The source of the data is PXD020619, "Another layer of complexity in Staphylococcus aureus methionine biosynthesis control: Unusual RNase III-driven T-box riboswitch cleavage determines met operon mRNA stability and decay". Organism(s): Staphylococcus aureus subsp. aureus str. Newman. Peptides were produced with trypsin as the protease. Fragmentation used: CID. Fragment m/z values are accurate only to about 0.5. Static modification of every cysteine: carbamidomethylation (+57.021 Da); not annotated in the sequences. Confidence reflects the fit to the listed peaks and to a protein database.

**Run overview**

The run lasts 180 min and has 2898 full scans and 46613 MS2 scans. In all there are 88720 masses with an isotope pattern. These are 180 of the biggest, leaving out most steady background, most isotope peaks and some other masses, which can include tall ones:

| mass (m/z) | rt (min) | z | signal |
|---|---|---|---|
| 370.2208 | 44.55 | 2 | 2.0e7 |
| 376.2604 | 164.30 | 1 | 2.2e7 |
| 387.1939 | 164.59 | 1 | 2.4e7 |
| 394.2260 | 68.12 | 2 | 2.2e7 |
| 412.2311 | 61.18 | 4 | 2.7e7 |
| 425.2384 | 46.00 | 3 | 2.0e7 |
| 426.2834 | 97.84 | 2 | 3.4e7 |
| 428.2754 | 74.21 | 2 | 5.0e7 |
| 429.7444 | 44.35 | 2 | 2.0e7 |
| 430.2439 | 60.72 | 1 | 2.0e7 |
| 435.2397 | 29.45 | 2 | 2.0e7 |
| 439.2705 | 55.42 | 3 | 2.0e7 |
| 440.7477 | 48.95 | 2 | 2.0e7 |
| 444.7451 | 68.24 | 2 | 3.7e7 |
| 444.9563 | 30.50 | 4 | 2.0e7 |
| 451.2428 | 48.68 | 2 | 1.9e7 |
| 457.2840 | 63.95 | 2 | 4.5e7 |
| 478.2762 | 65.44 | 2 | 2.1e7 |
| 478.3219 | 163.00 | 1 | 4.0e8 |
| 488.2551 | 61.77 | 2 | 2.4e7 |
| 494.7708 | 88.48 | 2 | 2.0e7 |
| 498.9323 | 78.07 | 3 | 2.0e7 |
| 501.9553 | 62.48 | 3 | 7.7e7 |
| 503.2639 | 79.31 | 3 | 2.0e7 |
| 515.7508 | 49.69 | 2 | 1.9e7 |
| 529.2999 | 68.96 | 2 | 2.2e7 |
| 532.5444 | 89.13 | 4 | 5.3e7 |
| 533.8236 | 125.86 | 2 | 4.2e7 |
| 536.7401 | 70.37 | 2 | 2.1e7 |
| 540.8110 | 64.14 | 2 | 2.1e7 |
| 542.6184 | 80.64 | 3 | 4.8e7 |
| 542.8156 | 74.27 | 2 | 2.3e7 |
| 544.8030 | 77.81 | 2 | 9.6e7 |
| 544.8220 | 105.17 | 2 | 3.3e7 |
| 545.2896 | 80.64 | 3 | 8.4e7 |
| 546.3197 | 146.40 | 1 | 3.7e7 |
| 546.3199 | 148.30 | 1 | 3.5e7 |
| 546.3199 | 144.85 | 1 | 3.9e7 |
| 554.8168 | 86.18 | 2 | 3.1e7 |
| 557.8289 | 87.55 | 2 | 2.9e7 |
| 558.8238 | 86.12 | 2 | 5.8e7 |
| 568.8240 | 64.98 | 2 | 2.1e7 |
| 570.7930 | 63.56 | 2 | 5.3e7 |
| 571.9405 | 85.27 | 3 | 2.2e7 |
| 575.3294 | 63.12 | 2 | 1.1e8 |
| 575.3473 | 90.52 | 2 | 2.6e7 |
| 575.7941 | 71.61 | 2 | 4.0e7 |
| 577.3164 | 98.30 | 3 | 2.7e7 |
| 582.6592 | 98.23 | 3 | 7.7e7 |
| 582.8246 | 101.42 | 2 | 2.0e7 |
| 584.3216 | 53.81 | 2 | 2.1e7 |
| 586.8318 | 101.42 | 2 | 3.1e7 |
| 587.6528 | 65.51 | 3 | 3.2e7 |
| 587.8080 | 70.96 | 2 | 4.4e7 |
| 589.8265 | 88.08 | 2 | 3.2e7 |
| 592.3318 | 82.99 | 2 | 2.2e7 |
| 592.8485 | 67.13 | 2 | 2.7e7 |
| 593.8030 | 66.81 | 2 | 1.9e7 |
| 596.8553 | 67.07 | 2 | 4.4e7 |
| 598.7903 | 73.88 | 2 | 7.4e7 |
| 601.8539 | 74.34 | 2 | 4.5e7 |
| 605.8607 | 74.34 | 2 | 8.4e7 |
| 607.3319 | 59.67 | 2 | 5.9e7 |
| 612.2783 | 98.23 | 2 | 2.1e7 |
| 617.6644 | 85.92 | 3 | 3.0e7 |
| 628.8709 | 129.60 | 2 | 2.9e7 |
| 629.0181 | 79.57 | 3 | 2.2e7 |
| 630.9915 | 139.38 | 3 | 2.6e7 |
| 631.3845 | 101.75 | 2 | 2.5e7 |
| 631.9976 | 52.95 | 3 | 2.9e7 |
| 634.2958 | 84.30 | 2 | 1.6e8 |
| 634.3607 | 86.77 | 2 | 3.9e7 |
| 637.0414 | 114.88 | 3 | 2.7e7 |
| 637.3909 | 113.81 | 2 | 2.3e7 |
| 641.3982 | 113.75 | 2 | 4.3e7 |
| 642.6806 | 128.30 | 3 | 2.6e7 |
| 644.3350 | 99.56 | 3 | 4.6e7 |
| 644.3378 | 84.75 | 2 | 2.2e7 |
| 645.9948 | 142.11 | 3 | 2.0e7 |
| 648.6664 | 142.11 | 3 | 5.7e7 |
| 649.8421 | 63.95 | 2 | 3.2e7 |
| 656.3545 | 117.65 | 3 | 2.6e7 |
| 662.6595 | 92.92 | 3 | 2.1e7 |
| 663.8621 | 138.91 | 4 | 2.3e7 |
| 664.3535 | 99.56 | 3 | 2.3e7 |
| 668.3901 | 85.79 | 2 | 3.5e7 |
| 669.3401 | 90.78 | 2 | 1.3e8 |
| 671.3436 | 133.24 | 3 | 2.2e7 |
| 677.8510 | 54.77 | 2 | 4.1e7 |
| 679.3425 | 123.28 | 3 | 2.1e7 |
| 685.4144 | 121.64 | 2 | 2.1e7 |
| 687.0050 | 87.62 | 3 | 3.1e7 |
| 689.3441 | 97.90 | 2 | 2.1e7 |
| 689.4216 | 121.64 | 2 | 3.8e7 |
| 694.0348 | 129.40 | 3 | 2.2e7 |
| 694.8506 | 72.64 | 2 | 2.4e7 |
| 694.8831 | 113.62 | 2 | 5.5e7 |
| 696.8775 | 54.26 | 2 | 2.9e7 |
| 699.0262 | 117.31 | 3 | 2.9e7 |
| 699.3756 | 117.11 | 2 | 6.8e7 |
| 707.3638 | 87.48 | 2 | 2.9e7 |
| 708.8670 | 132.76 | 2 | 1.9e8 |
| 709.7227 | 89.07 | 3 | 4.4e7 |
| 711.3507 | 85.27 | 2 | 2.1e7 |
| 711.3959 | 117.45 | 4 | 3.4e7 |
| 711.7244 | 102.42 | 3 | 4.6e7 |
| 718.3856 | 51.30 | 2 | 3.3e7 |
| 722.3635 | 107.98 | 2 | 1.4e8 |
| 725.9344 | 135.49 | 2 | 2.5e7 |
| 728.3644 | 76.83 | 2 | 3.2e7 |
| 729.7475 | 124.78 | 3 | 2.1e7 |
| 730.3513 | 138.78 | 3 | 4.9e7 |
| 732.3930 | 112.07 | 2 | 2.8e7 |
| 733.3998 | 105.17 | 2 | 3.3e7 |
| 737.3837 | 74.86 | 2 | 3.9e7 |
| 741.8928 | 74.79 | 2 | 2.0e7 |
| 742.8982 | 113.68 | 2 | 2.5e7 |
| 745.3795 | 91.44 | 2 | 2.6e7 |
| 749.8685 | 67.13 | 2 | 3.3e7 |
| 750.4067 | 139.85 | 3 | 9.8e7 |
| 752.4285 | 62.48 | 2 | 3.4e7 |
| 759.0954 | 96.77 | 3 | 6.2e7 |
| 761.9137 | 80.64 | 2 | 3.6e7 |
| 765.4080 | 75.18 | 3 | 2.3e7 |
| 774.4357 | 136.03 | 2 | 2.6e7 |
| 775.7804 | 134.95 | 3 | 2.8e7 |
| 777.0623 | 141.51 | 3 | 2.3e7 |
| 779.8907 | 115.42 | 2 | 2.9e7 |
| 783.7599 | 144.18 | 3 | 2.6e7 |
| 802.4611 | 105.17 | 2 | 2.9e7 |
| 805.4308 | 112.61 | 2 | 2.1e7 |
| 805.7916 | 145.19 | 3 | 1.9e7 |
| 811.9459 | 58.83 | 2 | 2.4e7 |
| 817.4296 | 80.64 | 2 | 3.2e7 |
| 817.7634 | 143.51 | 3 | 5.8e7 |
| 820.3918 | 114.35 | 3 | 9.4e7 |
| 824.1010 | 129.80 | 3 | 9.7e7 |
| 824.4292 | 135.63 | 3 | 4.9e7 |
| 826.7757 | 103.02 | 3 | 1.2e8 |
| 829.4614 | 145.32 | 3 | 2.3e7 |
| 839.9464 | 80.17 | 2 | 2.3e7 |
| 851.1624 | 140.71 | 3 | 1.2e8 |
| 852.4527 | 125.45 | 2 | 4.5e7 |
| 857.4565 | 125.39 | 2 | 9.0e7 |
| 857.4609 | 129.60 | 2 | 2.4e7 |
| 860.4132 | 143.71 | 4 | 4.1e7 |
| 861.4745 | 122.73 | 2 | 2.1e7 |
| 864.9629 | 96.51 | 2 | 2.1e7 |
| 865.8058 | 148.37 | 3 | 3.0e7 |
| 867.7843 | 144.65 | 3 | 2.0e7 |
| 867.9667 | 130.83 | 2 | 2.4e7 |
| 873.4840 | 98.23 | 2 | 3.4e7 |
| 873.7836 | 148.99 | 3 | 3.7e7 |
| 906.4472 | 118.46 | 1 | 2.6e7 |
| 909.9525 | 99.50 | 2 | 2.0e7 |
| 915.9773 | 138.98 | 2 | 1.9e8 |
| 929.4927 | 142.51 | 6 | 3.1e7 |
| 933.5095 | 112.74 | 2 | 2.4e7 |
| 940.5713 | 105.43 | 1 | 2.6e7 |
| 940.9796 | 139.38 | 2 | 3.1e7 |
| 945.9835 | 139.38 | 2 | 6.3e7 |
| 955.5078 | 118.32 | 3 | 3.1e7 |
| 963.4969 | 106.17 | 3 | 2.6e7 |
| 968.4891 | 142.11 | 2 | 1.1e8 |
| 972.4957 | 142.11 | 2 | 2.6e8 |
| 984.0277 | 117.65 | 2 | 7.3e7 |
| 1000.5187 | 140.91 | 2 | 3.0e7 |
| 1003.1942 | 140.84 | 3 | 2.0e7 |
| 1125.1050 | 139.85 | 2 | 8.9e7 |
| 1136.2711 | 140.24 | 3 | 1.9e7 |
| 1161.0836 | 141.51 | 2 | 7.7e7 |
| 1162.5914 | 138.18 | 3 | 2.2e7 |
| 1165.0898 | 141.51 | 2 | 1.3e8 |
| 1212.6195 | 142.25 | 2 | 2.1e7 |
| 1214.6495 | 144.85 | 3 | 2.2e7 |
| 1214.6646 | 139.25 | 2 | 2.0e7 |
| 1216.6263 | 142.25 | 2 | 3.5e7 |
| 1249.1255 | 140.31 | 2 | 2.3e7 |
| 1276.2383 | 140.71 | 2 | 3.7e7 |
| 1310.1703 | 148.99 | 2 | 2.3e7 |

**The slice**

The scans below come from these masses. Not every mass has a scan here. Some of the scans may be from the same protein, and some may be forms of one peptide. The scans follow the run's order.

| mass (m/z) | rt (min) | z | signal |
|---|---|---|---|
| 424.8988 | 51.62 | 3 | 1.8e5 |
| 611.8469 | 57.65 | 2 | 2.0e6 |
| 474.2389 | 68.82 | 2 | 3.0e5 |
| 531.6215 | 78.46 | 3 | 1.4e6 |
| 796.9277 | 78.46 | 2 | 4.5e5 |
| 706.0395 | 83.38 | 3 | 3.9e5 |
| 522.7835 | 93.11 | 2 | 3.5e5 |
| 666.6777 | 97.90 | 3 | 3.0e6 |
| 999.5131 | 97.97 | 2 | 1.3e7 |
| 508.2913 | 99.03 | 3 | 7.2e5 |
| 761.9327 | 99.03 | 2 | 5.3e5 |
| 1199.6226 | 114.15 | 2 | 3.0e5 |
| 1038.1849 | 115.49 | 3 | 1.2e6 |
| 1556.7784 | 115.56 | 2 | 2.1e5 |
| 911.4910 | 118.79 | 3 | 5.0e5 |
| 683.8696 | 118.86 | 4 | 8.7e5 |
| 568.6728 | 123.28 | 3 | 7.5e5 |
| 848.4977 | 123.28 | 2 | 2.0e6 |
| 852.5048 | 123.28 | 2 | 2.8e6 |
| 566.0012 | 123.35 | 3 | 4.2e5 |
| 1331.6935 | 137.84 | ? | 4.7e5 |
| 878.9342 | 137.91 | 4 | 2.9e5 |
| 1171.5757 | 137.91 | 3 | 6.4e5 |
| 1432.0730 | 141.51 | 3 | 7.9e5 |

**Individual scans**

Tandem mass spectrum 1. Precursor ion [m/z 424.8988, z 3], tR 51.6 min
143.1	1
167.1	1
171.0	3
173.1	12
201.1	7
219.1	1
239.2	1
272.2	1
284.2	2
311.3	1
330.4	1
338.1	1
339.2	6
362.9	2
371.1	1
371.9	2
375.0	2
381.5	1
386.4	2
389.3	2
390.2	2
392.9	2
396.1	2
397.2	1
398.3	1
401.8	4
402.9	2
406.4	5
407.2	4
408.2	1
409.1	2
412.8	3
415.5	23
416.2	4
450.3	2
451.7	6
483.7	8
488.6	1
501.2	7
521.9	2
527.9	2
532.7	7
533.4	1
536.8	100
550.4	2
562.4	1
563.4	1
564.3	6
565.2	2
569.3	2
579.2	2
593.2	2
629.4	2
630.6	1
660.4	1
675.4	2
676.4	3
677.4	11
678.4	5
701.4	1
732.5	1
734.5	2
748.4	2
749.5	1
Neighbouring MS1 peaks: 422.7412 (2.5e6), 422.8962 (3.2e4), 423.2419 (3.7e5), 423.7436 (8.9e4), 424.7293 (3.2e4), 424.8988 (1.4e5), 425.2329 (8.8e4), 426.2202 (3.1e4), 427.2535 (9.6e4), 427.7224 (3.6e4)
Assigned peaks: y9++ = 536.8, a2 = 173.1, y8++ = 501.2, b2 = 201.1, y7++ = 451.7
Possible peptides:
  SLAVAVYNHYK(+8): firm

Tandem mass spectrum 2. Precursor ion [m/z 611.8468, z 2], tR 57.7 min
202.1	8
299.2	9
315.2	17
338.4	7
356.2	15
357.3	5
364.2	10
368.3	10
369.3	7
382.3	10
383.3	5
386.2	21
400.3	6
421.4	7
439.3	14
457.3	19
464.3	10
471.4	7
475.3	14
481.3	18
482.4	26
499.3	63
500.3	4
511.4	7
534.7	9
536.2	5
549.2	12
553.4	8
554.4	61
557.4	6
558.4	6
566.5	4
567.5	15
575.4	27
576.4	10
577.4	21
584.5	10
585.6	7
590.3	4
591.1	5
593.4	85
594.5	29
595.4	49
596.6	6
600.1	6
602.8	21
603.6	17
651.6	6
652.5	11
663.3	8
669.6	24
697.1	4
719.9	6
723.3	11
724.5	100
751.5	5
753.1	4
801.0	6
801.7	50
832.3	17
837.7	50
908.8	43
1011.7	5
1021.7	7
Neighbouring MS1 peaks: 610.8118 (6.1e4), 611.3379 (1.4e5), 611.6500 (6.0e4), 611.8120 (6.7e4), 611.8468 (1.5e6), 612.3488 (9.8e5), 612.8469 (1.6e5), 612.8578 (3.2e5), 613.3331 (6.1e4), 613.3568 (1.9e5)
Assigned peaks: y8 = 724.5, b5 = 499.3, y6 = 554.4, y9 = 837.7, b6-NH3 = 595.4, y10 = 908.8, b5-NH3 = 482.4, b7 = 669.6, prec-H2O++ = 602.8, b4 = 386.2, y5 = 457.3, b5-H2O = 481.3, b3 = 315.2, y4 = 356.2, y5-H2O = 439.3, b7-NH3 = 652.5, a6 = 584.5, b4-H2O = 368.3, y3 = 299.2, b2 = 202.1, y11 = 1021.7, y4-H2O = 338.4, a5 = 471.4, y11++ = 511.4, b6-NH3 isotope = 596.6, b7-H2O = 651.6, y4 isotope = 357.3, b11 = 1011.7, b5 isotope = 500.3
Possible peptides:
  SNIALIGPTGSGK(+8): firm

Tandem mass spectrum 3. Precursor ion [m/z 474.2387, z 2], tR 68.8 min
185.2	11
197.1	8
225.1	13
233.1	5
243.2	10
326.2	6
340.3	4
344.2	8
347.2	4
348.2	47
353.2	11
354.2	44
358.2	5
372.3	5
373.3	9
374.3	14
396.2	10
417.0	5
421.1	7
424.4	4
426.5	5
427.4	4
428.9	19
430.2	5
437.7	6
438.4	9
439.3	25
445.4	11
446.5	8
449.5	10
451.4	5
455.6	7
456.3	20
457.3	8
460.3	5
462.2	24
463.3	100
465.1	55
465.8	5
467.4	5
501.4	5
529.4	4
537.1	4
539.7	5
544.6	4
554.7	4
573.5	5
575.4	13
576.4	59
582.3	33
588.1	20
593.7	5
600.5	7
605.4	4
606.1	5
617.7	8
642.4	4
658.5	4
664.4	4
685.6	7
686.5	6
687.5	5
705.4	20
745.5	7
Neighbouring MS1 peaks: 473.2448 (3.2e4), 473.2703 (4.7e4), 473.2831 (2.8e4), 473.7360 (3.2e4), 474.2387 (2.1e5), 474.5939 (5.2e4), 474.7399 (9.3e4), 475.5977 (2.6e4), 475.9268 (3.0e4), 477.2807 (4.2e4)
Assigned peaks: y3 = 463.3, y4 = 576.4, prec-H2O++ = 465.1, y2 = 348.2, b3-H2O = 354.2, b5-H2O = 582.3, y5 = 705.4, b2-H2O = 225.1, y1 = 185.2, y5++ = 353.2, b2 = 243.2, a3 = 344.2, b4-H2O = 467.4, b3 = 372.3
Possible peptides:
  ELELDYR(+10): firm

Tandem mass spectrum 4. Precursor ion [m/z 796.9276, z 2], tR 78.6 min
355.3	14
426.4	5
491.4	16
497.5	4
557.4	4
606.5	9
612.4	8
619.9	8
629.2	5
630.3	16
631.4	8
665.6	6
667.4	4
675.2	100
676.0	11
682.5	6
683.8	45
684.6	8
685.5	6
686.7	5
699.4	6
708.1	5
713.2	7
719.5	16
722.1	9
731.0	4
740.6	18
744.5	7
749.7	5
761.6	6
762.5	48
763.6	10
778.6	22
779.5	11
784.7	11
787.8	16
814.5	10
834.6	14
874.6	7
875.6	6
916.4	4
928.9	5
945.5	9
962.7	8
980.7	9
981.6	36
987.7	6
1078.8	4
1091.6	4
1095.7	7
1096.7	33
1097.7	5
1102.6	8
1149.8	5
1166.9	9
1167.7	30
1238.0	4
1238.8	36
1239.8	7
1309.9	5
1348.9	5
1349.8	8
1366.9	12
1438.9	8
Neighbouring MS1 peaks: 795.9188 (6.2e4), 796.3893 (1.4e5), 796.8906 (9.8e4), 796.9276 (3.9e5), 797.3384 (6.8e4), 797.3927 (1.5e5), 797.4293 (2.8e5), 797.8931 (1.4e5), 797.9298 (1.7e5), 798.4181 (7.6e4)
Assigned peaks: y12-H2O++ = 675.2, y12++ = 683.8, y11 = 1238.8, y8 = 981.6, y9 = 1096.7, y10 = 1167.7, y13++ = 740.6, y4 = 491.4, y6 = 719.5, prec-H2O++ = 787.8, y3 or b3 = 355.3, y7 = 834.6, y12 = 1366.9, y5 = 606.5, b13 = 1438.9, b10 = 1102.6, y12-NH3 = 1349.8, b6 = 612.4, b8 = 874.6, y11 isotope = 1239.8, b9 = 987.7, y9 isotope = 1097.7, y10-H2O = 1149.8, b4 = 426.4, y12-H2O = 1348.9, b12 = 1309.9, b5 = 497.5, y9-H2O = 1078.8
Possible peptides:
  LIQAADFDIDK(+8)AEK(+8): firm

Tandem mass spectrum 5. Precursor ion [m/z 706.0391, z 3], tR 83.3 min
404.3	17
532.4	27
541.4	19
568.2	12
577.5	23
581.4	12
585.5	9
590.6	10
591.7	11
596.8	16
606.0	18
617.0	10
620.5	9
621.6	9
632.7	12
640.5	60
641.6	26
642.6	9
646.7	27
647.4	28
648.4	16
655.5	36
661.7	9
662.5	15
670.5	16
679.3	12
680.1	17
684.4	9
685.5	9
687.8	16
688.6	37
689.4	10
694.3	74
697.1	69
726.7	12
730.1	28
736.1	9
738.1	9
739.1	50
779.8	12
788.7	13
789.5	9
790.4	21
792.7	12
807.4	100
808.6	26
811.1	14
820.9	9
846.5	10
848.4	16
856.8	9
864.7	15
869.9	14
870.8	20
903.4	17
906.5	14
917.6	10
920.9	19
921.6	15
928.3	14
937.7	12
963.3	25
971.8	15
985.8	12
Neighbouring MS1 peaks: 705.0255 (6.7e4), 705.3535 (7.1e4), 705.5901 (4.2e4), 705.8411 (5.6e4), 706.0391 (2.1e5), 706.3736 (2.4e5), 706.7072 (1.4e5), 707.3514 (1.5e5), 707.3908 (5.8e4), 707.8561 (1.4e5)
Assigned peaks: y6 = 807.4, b6 = 640.5, y13++ = 739.1, b13++ = 655.5, y4 = 532.4, b6 isotope = 641.6, y6 isotope = 808.6, b11++ = 577.5, b5 = 541.4, b12++ = 606.0, y3 = 404.3, b18++ = 971.8, y7 = 906.5, b9 = 937.7, y10++ = 590.6
Possible peptides:
  KLISVVPSIDTGVCDQQTR: firm

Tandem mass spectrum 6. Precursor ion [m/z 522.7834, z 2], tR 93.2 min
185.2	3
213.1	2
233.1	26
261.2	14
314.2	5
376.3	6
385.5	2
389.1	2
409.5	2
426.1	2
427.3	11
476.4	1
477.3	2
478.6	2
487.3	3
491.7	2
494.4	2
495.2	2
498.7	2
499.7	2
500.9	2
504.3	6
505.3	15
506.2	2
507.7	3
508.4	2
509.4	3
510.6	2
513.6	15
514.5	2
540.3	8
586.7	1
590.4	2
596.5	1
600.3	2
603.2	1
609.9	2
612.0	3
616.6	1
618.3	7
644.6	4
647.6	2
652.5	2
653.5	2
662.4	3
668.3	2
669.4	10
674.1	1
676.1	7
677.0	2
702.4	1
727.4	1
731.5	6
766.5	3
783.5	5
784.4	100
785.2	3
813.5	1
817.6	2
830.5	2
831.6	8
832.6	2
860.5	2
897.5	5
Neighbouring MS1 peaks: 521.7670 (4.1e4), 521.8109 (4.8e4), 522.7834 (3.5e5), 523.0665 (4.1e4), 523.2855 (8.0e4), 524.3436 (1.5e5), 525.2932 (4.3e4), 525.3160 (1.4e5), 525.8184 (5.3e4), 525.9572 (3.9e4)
Assigned peaks: y6 = 784.4, a2 = 233.1, b4 = 505.3, prec-H2O++ = 513.6, b2 = 261.2, y3 = 427.3, y5 = 669.4, y4 = 540.3, b5 = 618.3, b6 = 731.5, b3 = 376.3, y2 = 314.2, y7 = 897.5, b4-H2O = 487.3, y1 = 185.2, y6-H2O = 766.5, a4 = 477.3, b7 = 860.5, b4 isotope = 506.2
Possible peptides:
  FIDELIER(+10): firm

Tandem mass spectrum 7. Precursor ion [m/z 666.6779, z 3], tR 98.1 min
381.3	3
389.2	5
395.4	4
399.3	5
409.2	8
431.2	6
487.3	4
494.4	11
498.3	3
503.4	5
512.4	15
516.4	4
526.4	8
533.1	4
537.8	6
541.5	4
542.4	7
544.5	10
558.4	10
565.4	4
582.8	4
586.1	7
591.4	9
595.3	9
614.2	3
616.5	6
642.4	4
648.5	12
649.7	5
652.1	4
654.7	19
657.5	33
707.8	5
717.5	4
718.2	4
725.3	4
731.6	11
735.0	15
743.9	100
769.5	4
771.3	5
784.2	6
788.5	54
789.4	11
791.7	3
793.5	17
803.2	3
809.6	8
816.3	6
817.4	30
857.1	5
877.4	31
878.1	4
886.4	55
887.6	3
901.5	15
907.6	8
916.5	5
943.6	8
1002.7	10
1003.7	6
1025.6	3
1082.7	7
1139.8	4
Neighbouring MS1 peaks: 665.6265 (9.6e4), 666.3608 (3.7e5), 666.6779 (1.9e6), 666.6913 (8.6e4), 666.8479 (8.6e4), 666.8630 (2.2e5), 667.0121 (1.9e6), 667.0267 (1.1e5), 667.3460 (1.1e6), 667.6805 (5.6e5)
Assigned peaks: y13++ = 743.9, y16++ = 886.4, y5 = 657.5, y6 = 817.4, b5 = 512.4, y13-H2O++ = 735.0, b5-H2O = 494.4, b12++ or b6-H2O = 591.4, y10++ = 595.3, y6++ = 409.2, b8 = 809.6, b11 = 1082.7, y4 = 542.4, y9++ = 537.8, y7 = 916.5, y11++ = 652.1, b4-H2O = 395.4, b10 = 1025.6, b8-H2O = 791.7
Possible peptides:
  LISVVPSIDTGVCDQQTR(+10): firm

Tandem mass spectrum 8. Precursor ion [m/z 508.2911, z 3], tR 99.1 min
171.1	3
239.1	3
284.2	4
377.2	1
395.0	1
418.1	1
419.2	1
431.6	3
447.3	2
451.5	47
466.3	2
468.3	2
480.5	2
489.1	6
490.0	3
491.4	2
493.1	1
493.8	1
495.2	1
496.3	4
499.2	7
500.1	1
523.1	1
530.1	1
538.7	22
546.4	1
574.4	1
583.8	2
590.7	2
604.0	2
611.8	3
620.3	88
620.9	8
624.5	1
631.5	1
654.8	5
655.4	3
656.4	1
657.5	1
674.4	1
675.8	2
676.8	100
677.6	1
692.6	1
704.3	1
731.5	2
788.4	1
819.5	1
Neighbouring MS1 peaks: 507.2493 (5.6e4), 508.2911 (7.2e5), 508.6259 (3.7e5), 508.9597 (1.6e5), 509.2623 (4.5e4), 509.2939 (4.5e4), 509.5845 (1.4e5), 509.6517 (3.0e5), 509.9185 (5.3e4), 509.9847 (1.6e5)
Assigned peaks: y11++ = 676.8, y5 or y10++ = 620.3, y9++ = 538.7, b3 = 284.2, y7++ = 431.6, b2 = 171.1, y2-NH3 = 239.1
Possible peptides:
  GIIYVDEIDK(+8)IAR(+10): firm

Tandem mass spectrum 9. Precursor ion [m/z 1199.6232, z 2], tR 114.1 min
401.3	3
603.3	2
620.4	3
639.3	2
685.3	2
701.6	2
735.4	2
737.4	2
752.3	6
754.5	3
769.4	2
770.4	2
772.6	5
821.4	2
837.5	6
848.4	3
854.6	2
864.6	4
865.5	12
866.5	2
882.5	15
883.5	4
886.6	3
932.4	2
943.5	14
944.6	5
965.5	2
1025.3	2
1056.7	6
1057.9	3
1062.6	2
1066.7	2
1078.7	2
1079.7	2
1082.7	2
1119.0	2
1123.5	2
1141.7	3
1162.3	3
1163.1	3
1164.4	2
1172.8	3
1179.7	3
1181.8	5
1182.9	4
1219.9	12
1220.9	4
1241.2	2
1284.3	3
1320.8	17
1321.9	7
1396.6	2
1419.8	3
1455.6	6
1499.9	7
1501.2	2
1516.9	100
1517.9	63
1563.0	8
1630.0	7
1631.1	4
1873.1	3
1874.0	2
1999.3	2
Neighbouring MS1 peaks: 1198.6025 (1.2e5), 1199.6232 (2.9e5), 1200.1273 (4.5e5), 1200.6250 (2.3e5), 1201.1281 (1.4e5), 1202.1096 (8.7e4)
Assigned peaks: y14 = 1516.9, y14 isotope = 1517.9, y12 = 1320.8, b7 = 882.5, y9 = 943.5, b7-NH3 = 865.5, y11 = 1219.9, y12 isotope = 1321.9, y15 = 1630.0, y14-NH3 = 1499.9, y10 = 1056.7, b6-NH3 = 752.3, y9 isotope = 944.6, y7 = 772.6, b7-H2O = 864.6, b7 isotope = 883.5, y15 isotope = 1631.1, y11 isotope = 1220.9, y8 = 886.6, b10 = 1179.7, y3 = 401.3, y13 = 1419.8, y17 = 1873.1, y7-H2O = 754.5, b9 = 1078.7, b6 = 769.4, y17 isotope = 1874.0, b7-NH3 isotope = 866.5
Possible peptides:
  YAYQNEIPVTYLGNGSNIIIR: firm

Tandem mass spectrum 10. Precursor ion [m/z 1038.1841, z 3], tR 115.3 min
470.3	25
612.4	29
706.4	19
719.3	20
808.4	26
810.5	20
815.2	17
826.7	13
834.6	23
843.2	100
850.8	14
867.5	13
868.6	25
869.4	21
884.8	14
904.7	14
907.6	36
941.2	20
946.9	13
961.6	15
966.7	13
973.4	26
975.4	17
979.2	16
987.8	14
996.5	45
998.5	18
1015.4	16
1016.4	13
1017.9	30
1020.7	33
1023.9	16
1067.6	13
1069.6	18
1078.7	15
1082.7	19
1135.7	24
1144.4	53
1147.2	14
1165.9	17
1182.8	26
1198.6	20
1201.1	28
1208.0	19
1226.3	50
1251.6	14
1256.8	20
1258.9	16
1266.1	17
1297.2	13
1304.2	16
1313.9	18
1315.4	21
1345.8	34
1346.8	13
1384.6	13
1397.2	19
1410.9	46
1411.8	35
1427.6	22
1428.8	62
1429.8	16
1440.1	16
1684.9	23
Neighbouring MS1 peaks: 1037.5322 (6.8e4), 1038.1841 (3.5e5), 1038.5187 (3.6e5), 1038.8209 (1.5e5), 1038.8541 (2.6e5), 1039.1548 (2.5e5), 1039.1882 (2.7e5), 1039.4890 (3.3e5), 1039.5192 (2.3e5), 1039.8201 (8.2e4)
Assigned peaks: y15++ = 843.2, b13 = 1428.8, y20++ = 1144.4, y9 = 996.5, y16++ = 907.6, y12 = 1345.8, b6 = 612.4, y11 = 1182.8, y4 = 470.3, y15 = 1684.9, y23++ = 1315.4, b23-H2O++ = 1256.8, b11 = 1198.6, y7 = 810.5, b10 = 1069.6, b13 isotope = 1429.8, b16++ = 884.8, y10 = 1067.6, y12 isotope = 1346.8, b8 = 826.7, y8 = 867.5
Possible peptides:
  VVITAQTINEETEPELYDAEGNLINNSK(+8): firm

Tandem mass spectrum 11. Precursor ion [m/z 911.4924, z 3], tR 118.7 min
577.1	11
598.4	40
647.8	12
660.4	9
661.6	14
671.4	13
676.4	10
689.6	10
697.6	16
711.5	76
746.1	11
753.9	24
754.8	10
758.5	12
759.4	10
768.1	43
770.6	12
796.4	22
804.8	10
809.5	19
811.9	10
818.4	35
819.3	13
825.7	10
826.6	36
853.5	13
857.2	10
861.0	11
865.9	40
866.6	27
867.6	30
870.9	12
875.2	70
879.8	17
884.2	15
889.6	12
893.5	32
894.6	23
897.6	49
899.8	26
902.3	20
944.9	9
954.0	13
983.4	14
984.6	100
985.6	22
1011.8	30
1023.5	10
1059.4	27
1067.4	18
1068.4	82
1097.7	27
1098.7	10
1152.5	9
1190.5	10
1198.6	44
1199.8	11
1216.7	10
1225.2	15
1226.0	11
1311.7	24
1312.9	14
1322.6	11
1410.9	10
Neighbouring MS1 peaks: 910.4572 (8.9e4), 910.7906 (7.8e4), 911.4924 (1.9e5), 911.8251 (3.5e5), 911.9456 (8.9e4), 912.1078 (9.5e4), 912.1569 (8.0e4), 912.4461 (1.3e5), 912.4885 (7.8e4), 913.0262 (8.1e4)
Assigned peaks: y9 = 984.6, b20++ = 1068.4, y6 = 711.5, b16++ = 875.2, y8 = 897.6, y11 = 1198.6, b14++ = 768.1, y5 = 598.4, y7 = 826.6, b15++ = 818.4, b19++ = 1011.8, y10 = 1097.7, y12 = 1311.7, y9 isotope = 985.6, y7-NH3 or b15-H2O++ = 809.5, y20++ = 1067.4, y23++ = 1225.2, y12 isotope = 1312.9, b6 = 671.4, b7 = 758.5, y11 isotope = 1199.8, y13 = 1410.9, y10 isotope = 1098.7, b9 = 1023.5
Possible peptides:
  K(+8)FNSDASK(+8)EEGIVLTISADLPFAQK(+8): firm

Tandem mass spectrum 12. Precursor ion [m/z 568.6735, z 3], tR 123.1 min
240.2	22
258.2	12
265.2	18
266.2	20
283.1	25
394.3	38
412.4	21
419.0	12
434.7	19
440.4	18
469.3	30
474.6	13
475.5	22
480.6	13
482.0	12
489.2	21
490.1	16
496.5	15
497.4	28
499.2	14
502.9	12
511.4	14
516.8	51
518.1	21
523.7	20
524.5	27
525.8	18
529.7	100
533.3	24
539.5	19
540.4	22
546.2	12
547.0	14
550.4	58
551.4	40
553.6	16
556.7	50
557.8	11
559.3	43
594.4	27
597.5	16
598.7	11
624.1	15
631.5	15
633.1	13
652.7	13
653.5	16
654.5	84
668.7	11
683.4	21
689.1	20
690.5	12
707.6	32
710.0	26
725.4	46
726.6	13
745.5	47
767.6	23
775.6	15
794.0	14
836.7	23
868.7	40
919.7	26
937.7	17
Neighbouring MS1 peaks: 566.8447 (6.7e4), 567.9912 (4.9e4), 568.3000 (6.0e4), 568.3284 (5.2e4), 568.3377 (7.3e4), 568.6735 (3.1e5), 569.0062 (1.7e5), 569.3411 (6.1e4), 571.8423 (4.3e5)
Assigned peaks: y6 = 654.5, b10-H2O++ = 516.8, y8 = 868.7, b7 = 707.6, b9++ = 469.3, b6 = 594.4, y7 = 767.6, b8 = 836.7, b13++ = 683.4, y5 = 539.5, y4 = 440.4, b9 = 937.7, b15++ = 775.6, b12++ = 633.1, b8++ = 419.0, b7-NH3 = 690.5
Possible peptides:
  VPIVANLETLDVTALK(+8): firm

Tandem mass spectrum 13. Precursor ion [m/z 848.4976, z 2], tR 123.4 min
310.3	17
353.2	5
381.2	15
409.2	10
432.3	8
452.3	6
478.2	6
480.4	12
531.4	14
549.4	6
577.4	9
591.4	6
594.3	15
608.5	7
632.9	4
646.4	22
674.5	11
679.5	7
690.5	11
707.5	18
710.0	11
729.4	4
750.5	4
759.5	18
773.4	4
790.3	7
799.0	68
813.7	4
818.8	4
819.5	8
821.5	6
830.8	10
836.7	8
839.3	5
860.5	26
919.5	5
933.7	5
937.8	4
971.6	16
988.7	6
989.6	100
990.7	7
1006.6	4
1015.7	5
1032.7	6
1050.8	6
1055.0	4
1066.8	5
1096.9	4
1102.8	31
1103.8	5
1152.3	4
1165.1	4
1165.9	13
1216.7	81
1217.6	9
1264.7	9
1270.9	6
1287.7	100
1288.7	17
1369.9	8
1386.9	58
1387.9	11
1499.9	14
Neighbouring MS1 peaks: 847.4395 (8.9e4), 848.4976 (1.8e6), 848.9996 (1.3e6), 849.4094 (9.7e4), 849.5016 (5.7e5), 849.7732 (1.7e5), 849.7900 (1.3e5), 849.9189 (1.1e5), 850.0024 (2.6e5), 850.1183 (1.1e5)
Relative to scan 12, the neutral mass is about 8.02 Da lighter. Shared peaks include scan 12's b6, b7 and b8. Shifted by that mass: that scan's y4 to 432.3, y5 to 531.4, y6 to 646.4, y7 to 759.5, y8 to 860.5.
Assigned peaks: y12 = 1287.7, y9 = 989.6, y11 = 1216.7, y15++ = 799.0, y13 = 1386.9, y10 = 1102.8, y8 = 860.5, y6 = 646.4, b7 = 707.5, y7 = 759.5, b3 = 310.3, y12 isotope = 1288.7, y9-H2O = 971.6, a4 = 381.2, b6 = 594.3, y14 = 1499.9, y5 = 531.4, b5 = 480.4, b7-NH3 = 690.5, y13 isotope = 1387.9, b4 = 409.2, y11 isotope = 1217.6, b6-NH3 = 577.4, b12 = 1264.7, b8 = 836.7, b8-NH3 = 819.5, y4 = 432.3, a7 = 679.5, y9 isotope = 990.7, a5 = 452.3, b10 = 1050.8, b10-H2O = 1032.7, y10 isotope = 1103.8, b9-H2O = 919.5, y14++ = 750.5
Possible peptides:
  VPIVANLETLDVTALK: firm

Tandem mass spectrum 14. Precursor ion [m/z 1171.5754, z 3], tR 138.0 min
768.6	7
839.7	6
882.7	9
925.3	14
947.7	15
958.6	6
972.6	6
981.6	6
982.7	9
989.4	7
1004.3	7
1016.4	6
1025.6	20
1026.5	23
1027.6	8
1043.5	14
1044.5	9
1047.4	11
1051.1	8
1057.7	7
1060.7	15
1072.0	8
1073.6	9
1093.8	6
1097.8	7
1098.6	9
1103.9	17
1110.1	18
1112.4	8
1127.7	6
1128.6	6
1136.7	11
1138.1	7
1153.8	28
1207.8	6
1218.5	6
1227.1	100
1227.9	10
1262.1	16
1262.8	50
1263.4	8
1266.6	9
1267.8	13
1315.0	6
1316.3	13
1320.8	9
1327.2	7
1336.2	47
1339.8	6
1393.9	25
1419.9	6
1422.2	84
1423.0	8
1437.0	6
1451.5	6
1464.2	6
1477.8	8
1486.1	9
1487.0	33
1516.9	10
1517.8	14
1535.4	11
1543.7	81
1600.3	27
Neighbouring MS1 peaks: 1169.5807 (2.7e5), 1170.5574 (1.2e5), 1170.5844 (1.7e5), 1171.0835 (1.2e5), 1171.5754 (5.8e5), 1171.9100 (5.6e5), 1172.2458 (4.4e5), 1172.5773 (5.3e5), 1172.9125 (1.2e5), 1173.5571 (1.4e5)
Assigned peaks: y22++ = 1227.1, y26++ = 1422.2, y28++ = 1543.7, y23++ = 1262.8, y24++ = 1336.2, y27++ = 1487.0, y29++ = 1600.3, y25++ = 1393.9, y30+++ = 1110.1, y17++ = 947.7, b10-NH3 = 1043.5, y19++ = 1047.4, y9 = 982.7, b10-NH3 isotope = 1044.5, y24-H2O++ = 1327.2, b9 = 989.4, y7 = 768.6, b18++ = 981.6, b22-H2O++ = 1207.8
Possible peptides:
  GQQINEGDFAPDFTVLDNDLNQVTLADYAGK(+8)K(+8): good

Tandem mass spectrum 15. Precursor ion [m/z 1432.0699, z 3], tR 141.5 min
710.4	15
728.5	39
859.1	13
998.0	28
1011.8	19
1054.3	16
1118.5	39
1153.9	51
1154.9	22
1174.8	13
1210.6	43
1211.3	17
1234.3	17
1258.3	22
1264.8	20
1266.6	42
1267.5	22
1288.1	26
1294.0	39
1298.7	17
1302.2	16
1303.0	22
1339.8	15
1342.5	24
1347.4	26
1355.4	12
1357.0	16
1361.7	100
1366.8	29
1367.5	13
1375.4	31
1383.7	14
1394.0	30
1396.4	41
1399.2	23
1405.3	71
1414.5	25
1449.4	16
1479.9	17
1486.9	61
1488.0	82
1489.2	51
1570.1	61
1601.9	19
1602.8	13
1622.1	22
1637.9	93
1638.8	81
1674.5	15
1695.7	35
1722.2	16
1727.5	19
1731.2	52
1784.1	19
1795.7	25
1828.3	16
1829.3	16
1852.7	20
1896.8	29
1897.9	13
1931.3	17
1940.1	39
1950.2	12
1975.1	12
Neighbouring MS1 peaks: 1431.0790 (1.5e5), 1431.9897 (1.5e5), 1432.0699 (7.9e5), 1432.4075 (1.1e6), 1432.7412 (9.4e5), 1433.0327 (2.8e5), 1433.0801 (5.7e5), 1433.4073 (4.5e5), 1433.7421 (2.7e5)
Assigned peaks: y36+++ = 1361.7, y28++ = 1637.9, y27++ = 1570.1, y13 = 1486.9, y30++ or y15 = 1731.2, y20++ = 1153.9, y21++ = 1210.6, y22++ = 1266.6, y19++ = 1118.5, y6 = 728.5, y29++ = 1695.7, b24++ = 1347.4, y31++ = 1795.7, y35+++ = 1342.5, y37+++ = 1399.2, y32++ = 1852.7, y14 = 1601.9, b31++ = 1727.5, y9 = 1011.8, b32++ = 1784.1, b22++ = 1234.3, y18++ = 1054.3, y23++ = 1302.2, y6-H2O = 710.4, y14 isotope = 1602.8, y10 = 1174.8
Possible peptides:
  VIGFSSNEADK(+8)YDEQALLAQIR(+10)PEDLQAYGLIPEFIGR(+10): firm

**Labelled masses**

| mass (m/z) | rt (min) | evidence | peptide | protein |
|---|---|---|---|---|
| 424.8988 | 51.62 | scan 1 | SLAVAVYNHYK(+8) | clpX |
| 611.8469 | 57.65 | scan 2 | SNIALIGPTGSGK(+8) | clpX |
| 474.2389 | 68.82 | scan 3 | ELELDYR(+10) | murB |
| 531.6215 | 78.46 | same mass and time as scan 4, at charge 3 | LIQAADFDIDK(+8)AEK(+8) | clpX |
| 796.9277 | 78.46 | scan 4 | LIQAADFDIDK(+8)AEK(+8) | clpX |
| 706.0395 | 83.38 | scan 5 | KLISVVPSIDTGVCDQQTR | tpx |
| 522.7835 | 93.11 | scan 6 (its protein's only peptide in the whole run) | FIDELIER(+10) | addA (rests on one peptide) |
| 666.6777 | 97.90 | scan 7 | LISVVPSIDTGVCDQQTR(+10) | tpx |
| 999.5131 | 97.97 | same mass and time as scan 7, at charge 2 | LISVVPSIDTGVCDQQTR(+10) | tpx |
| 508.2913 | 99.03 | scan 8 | GIIYVDEIDK(+8)IAR(+10) | clpX |
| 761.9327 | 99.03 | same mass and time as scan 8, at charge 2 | GIIYVDEIDK(+8)IAR(+10) | clpX |
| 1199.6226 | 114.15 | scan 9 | YAYQNEIPVTYLGNGSNIIIR | murB |
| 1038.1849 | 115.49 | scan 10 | VVITAQTINEETEPELYDAEGNLINNSK(+8) | clpX |
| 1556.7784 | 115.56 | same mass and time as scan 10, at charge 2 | VVITAQTINEETEPELYDAEGNLINNSK(+8) | clpX |
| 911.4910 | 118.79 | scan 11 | K(+8)FNSDASK(+8)EEGIVLTISADLPFAQK(+8) | a variant or close relative of tpx |
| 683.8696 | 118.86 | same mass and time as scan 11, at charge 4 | K(+8)FNSDASK(+8)EEGIVLTISADLPFAQK(+8) | a variant or close relative of tpx |
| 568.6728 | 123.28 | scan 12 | VPIVANLETLDVTALK(+8) | clpX |
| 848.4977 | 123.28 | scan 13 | VPIVANLETLDVTALK | clpX |
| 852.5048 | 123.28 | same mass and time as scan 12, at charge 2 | VPIVANLETLDVTALK(+8) | clpX |
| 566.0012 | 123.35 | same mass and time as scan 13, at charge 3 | VPIVANLETLDVTALK | clpX |
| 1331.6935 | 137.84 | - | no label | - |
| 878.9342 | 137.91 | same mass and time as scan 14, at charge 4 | GQQINEGDFAPDFTVLDNDLNQVTLADYAGK(+8)K(+8) | tpx |
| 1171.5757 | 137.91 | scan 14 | GQQINEGDFAPDFTVLDNDLNQVTLADYAGK(+8)K(+8) | tpx |
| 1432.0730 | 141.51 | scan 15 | VIGFSSNEADK(+8)YDEQALLAQIR(+10)PEDLQAYGLIPEFIGR(+10) | clpX |

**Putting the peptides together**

- Scans 1, 2, 4, 8, 10, 12, 13 and 15: 7 peptides of ATP-dependent Clp protease ATP-binding subunit ClpX (clpX, A6QHK8). These scans cover residues 84-94, 111-123, 163-189, 264-317 and 390-417 of its 420 residues.
- Scans 3 and 9: 2 peptides of UDP-N-acetylenolpyruvoylglucosamine reductase (murB, A6QF47). These scans cover residues 55-75 and 170-176 of its 307 residues.
- Scans 5, 7, 11 and 14: 4 peptides of Thiol peroxidase (tpx, P66954) or of its close relatives.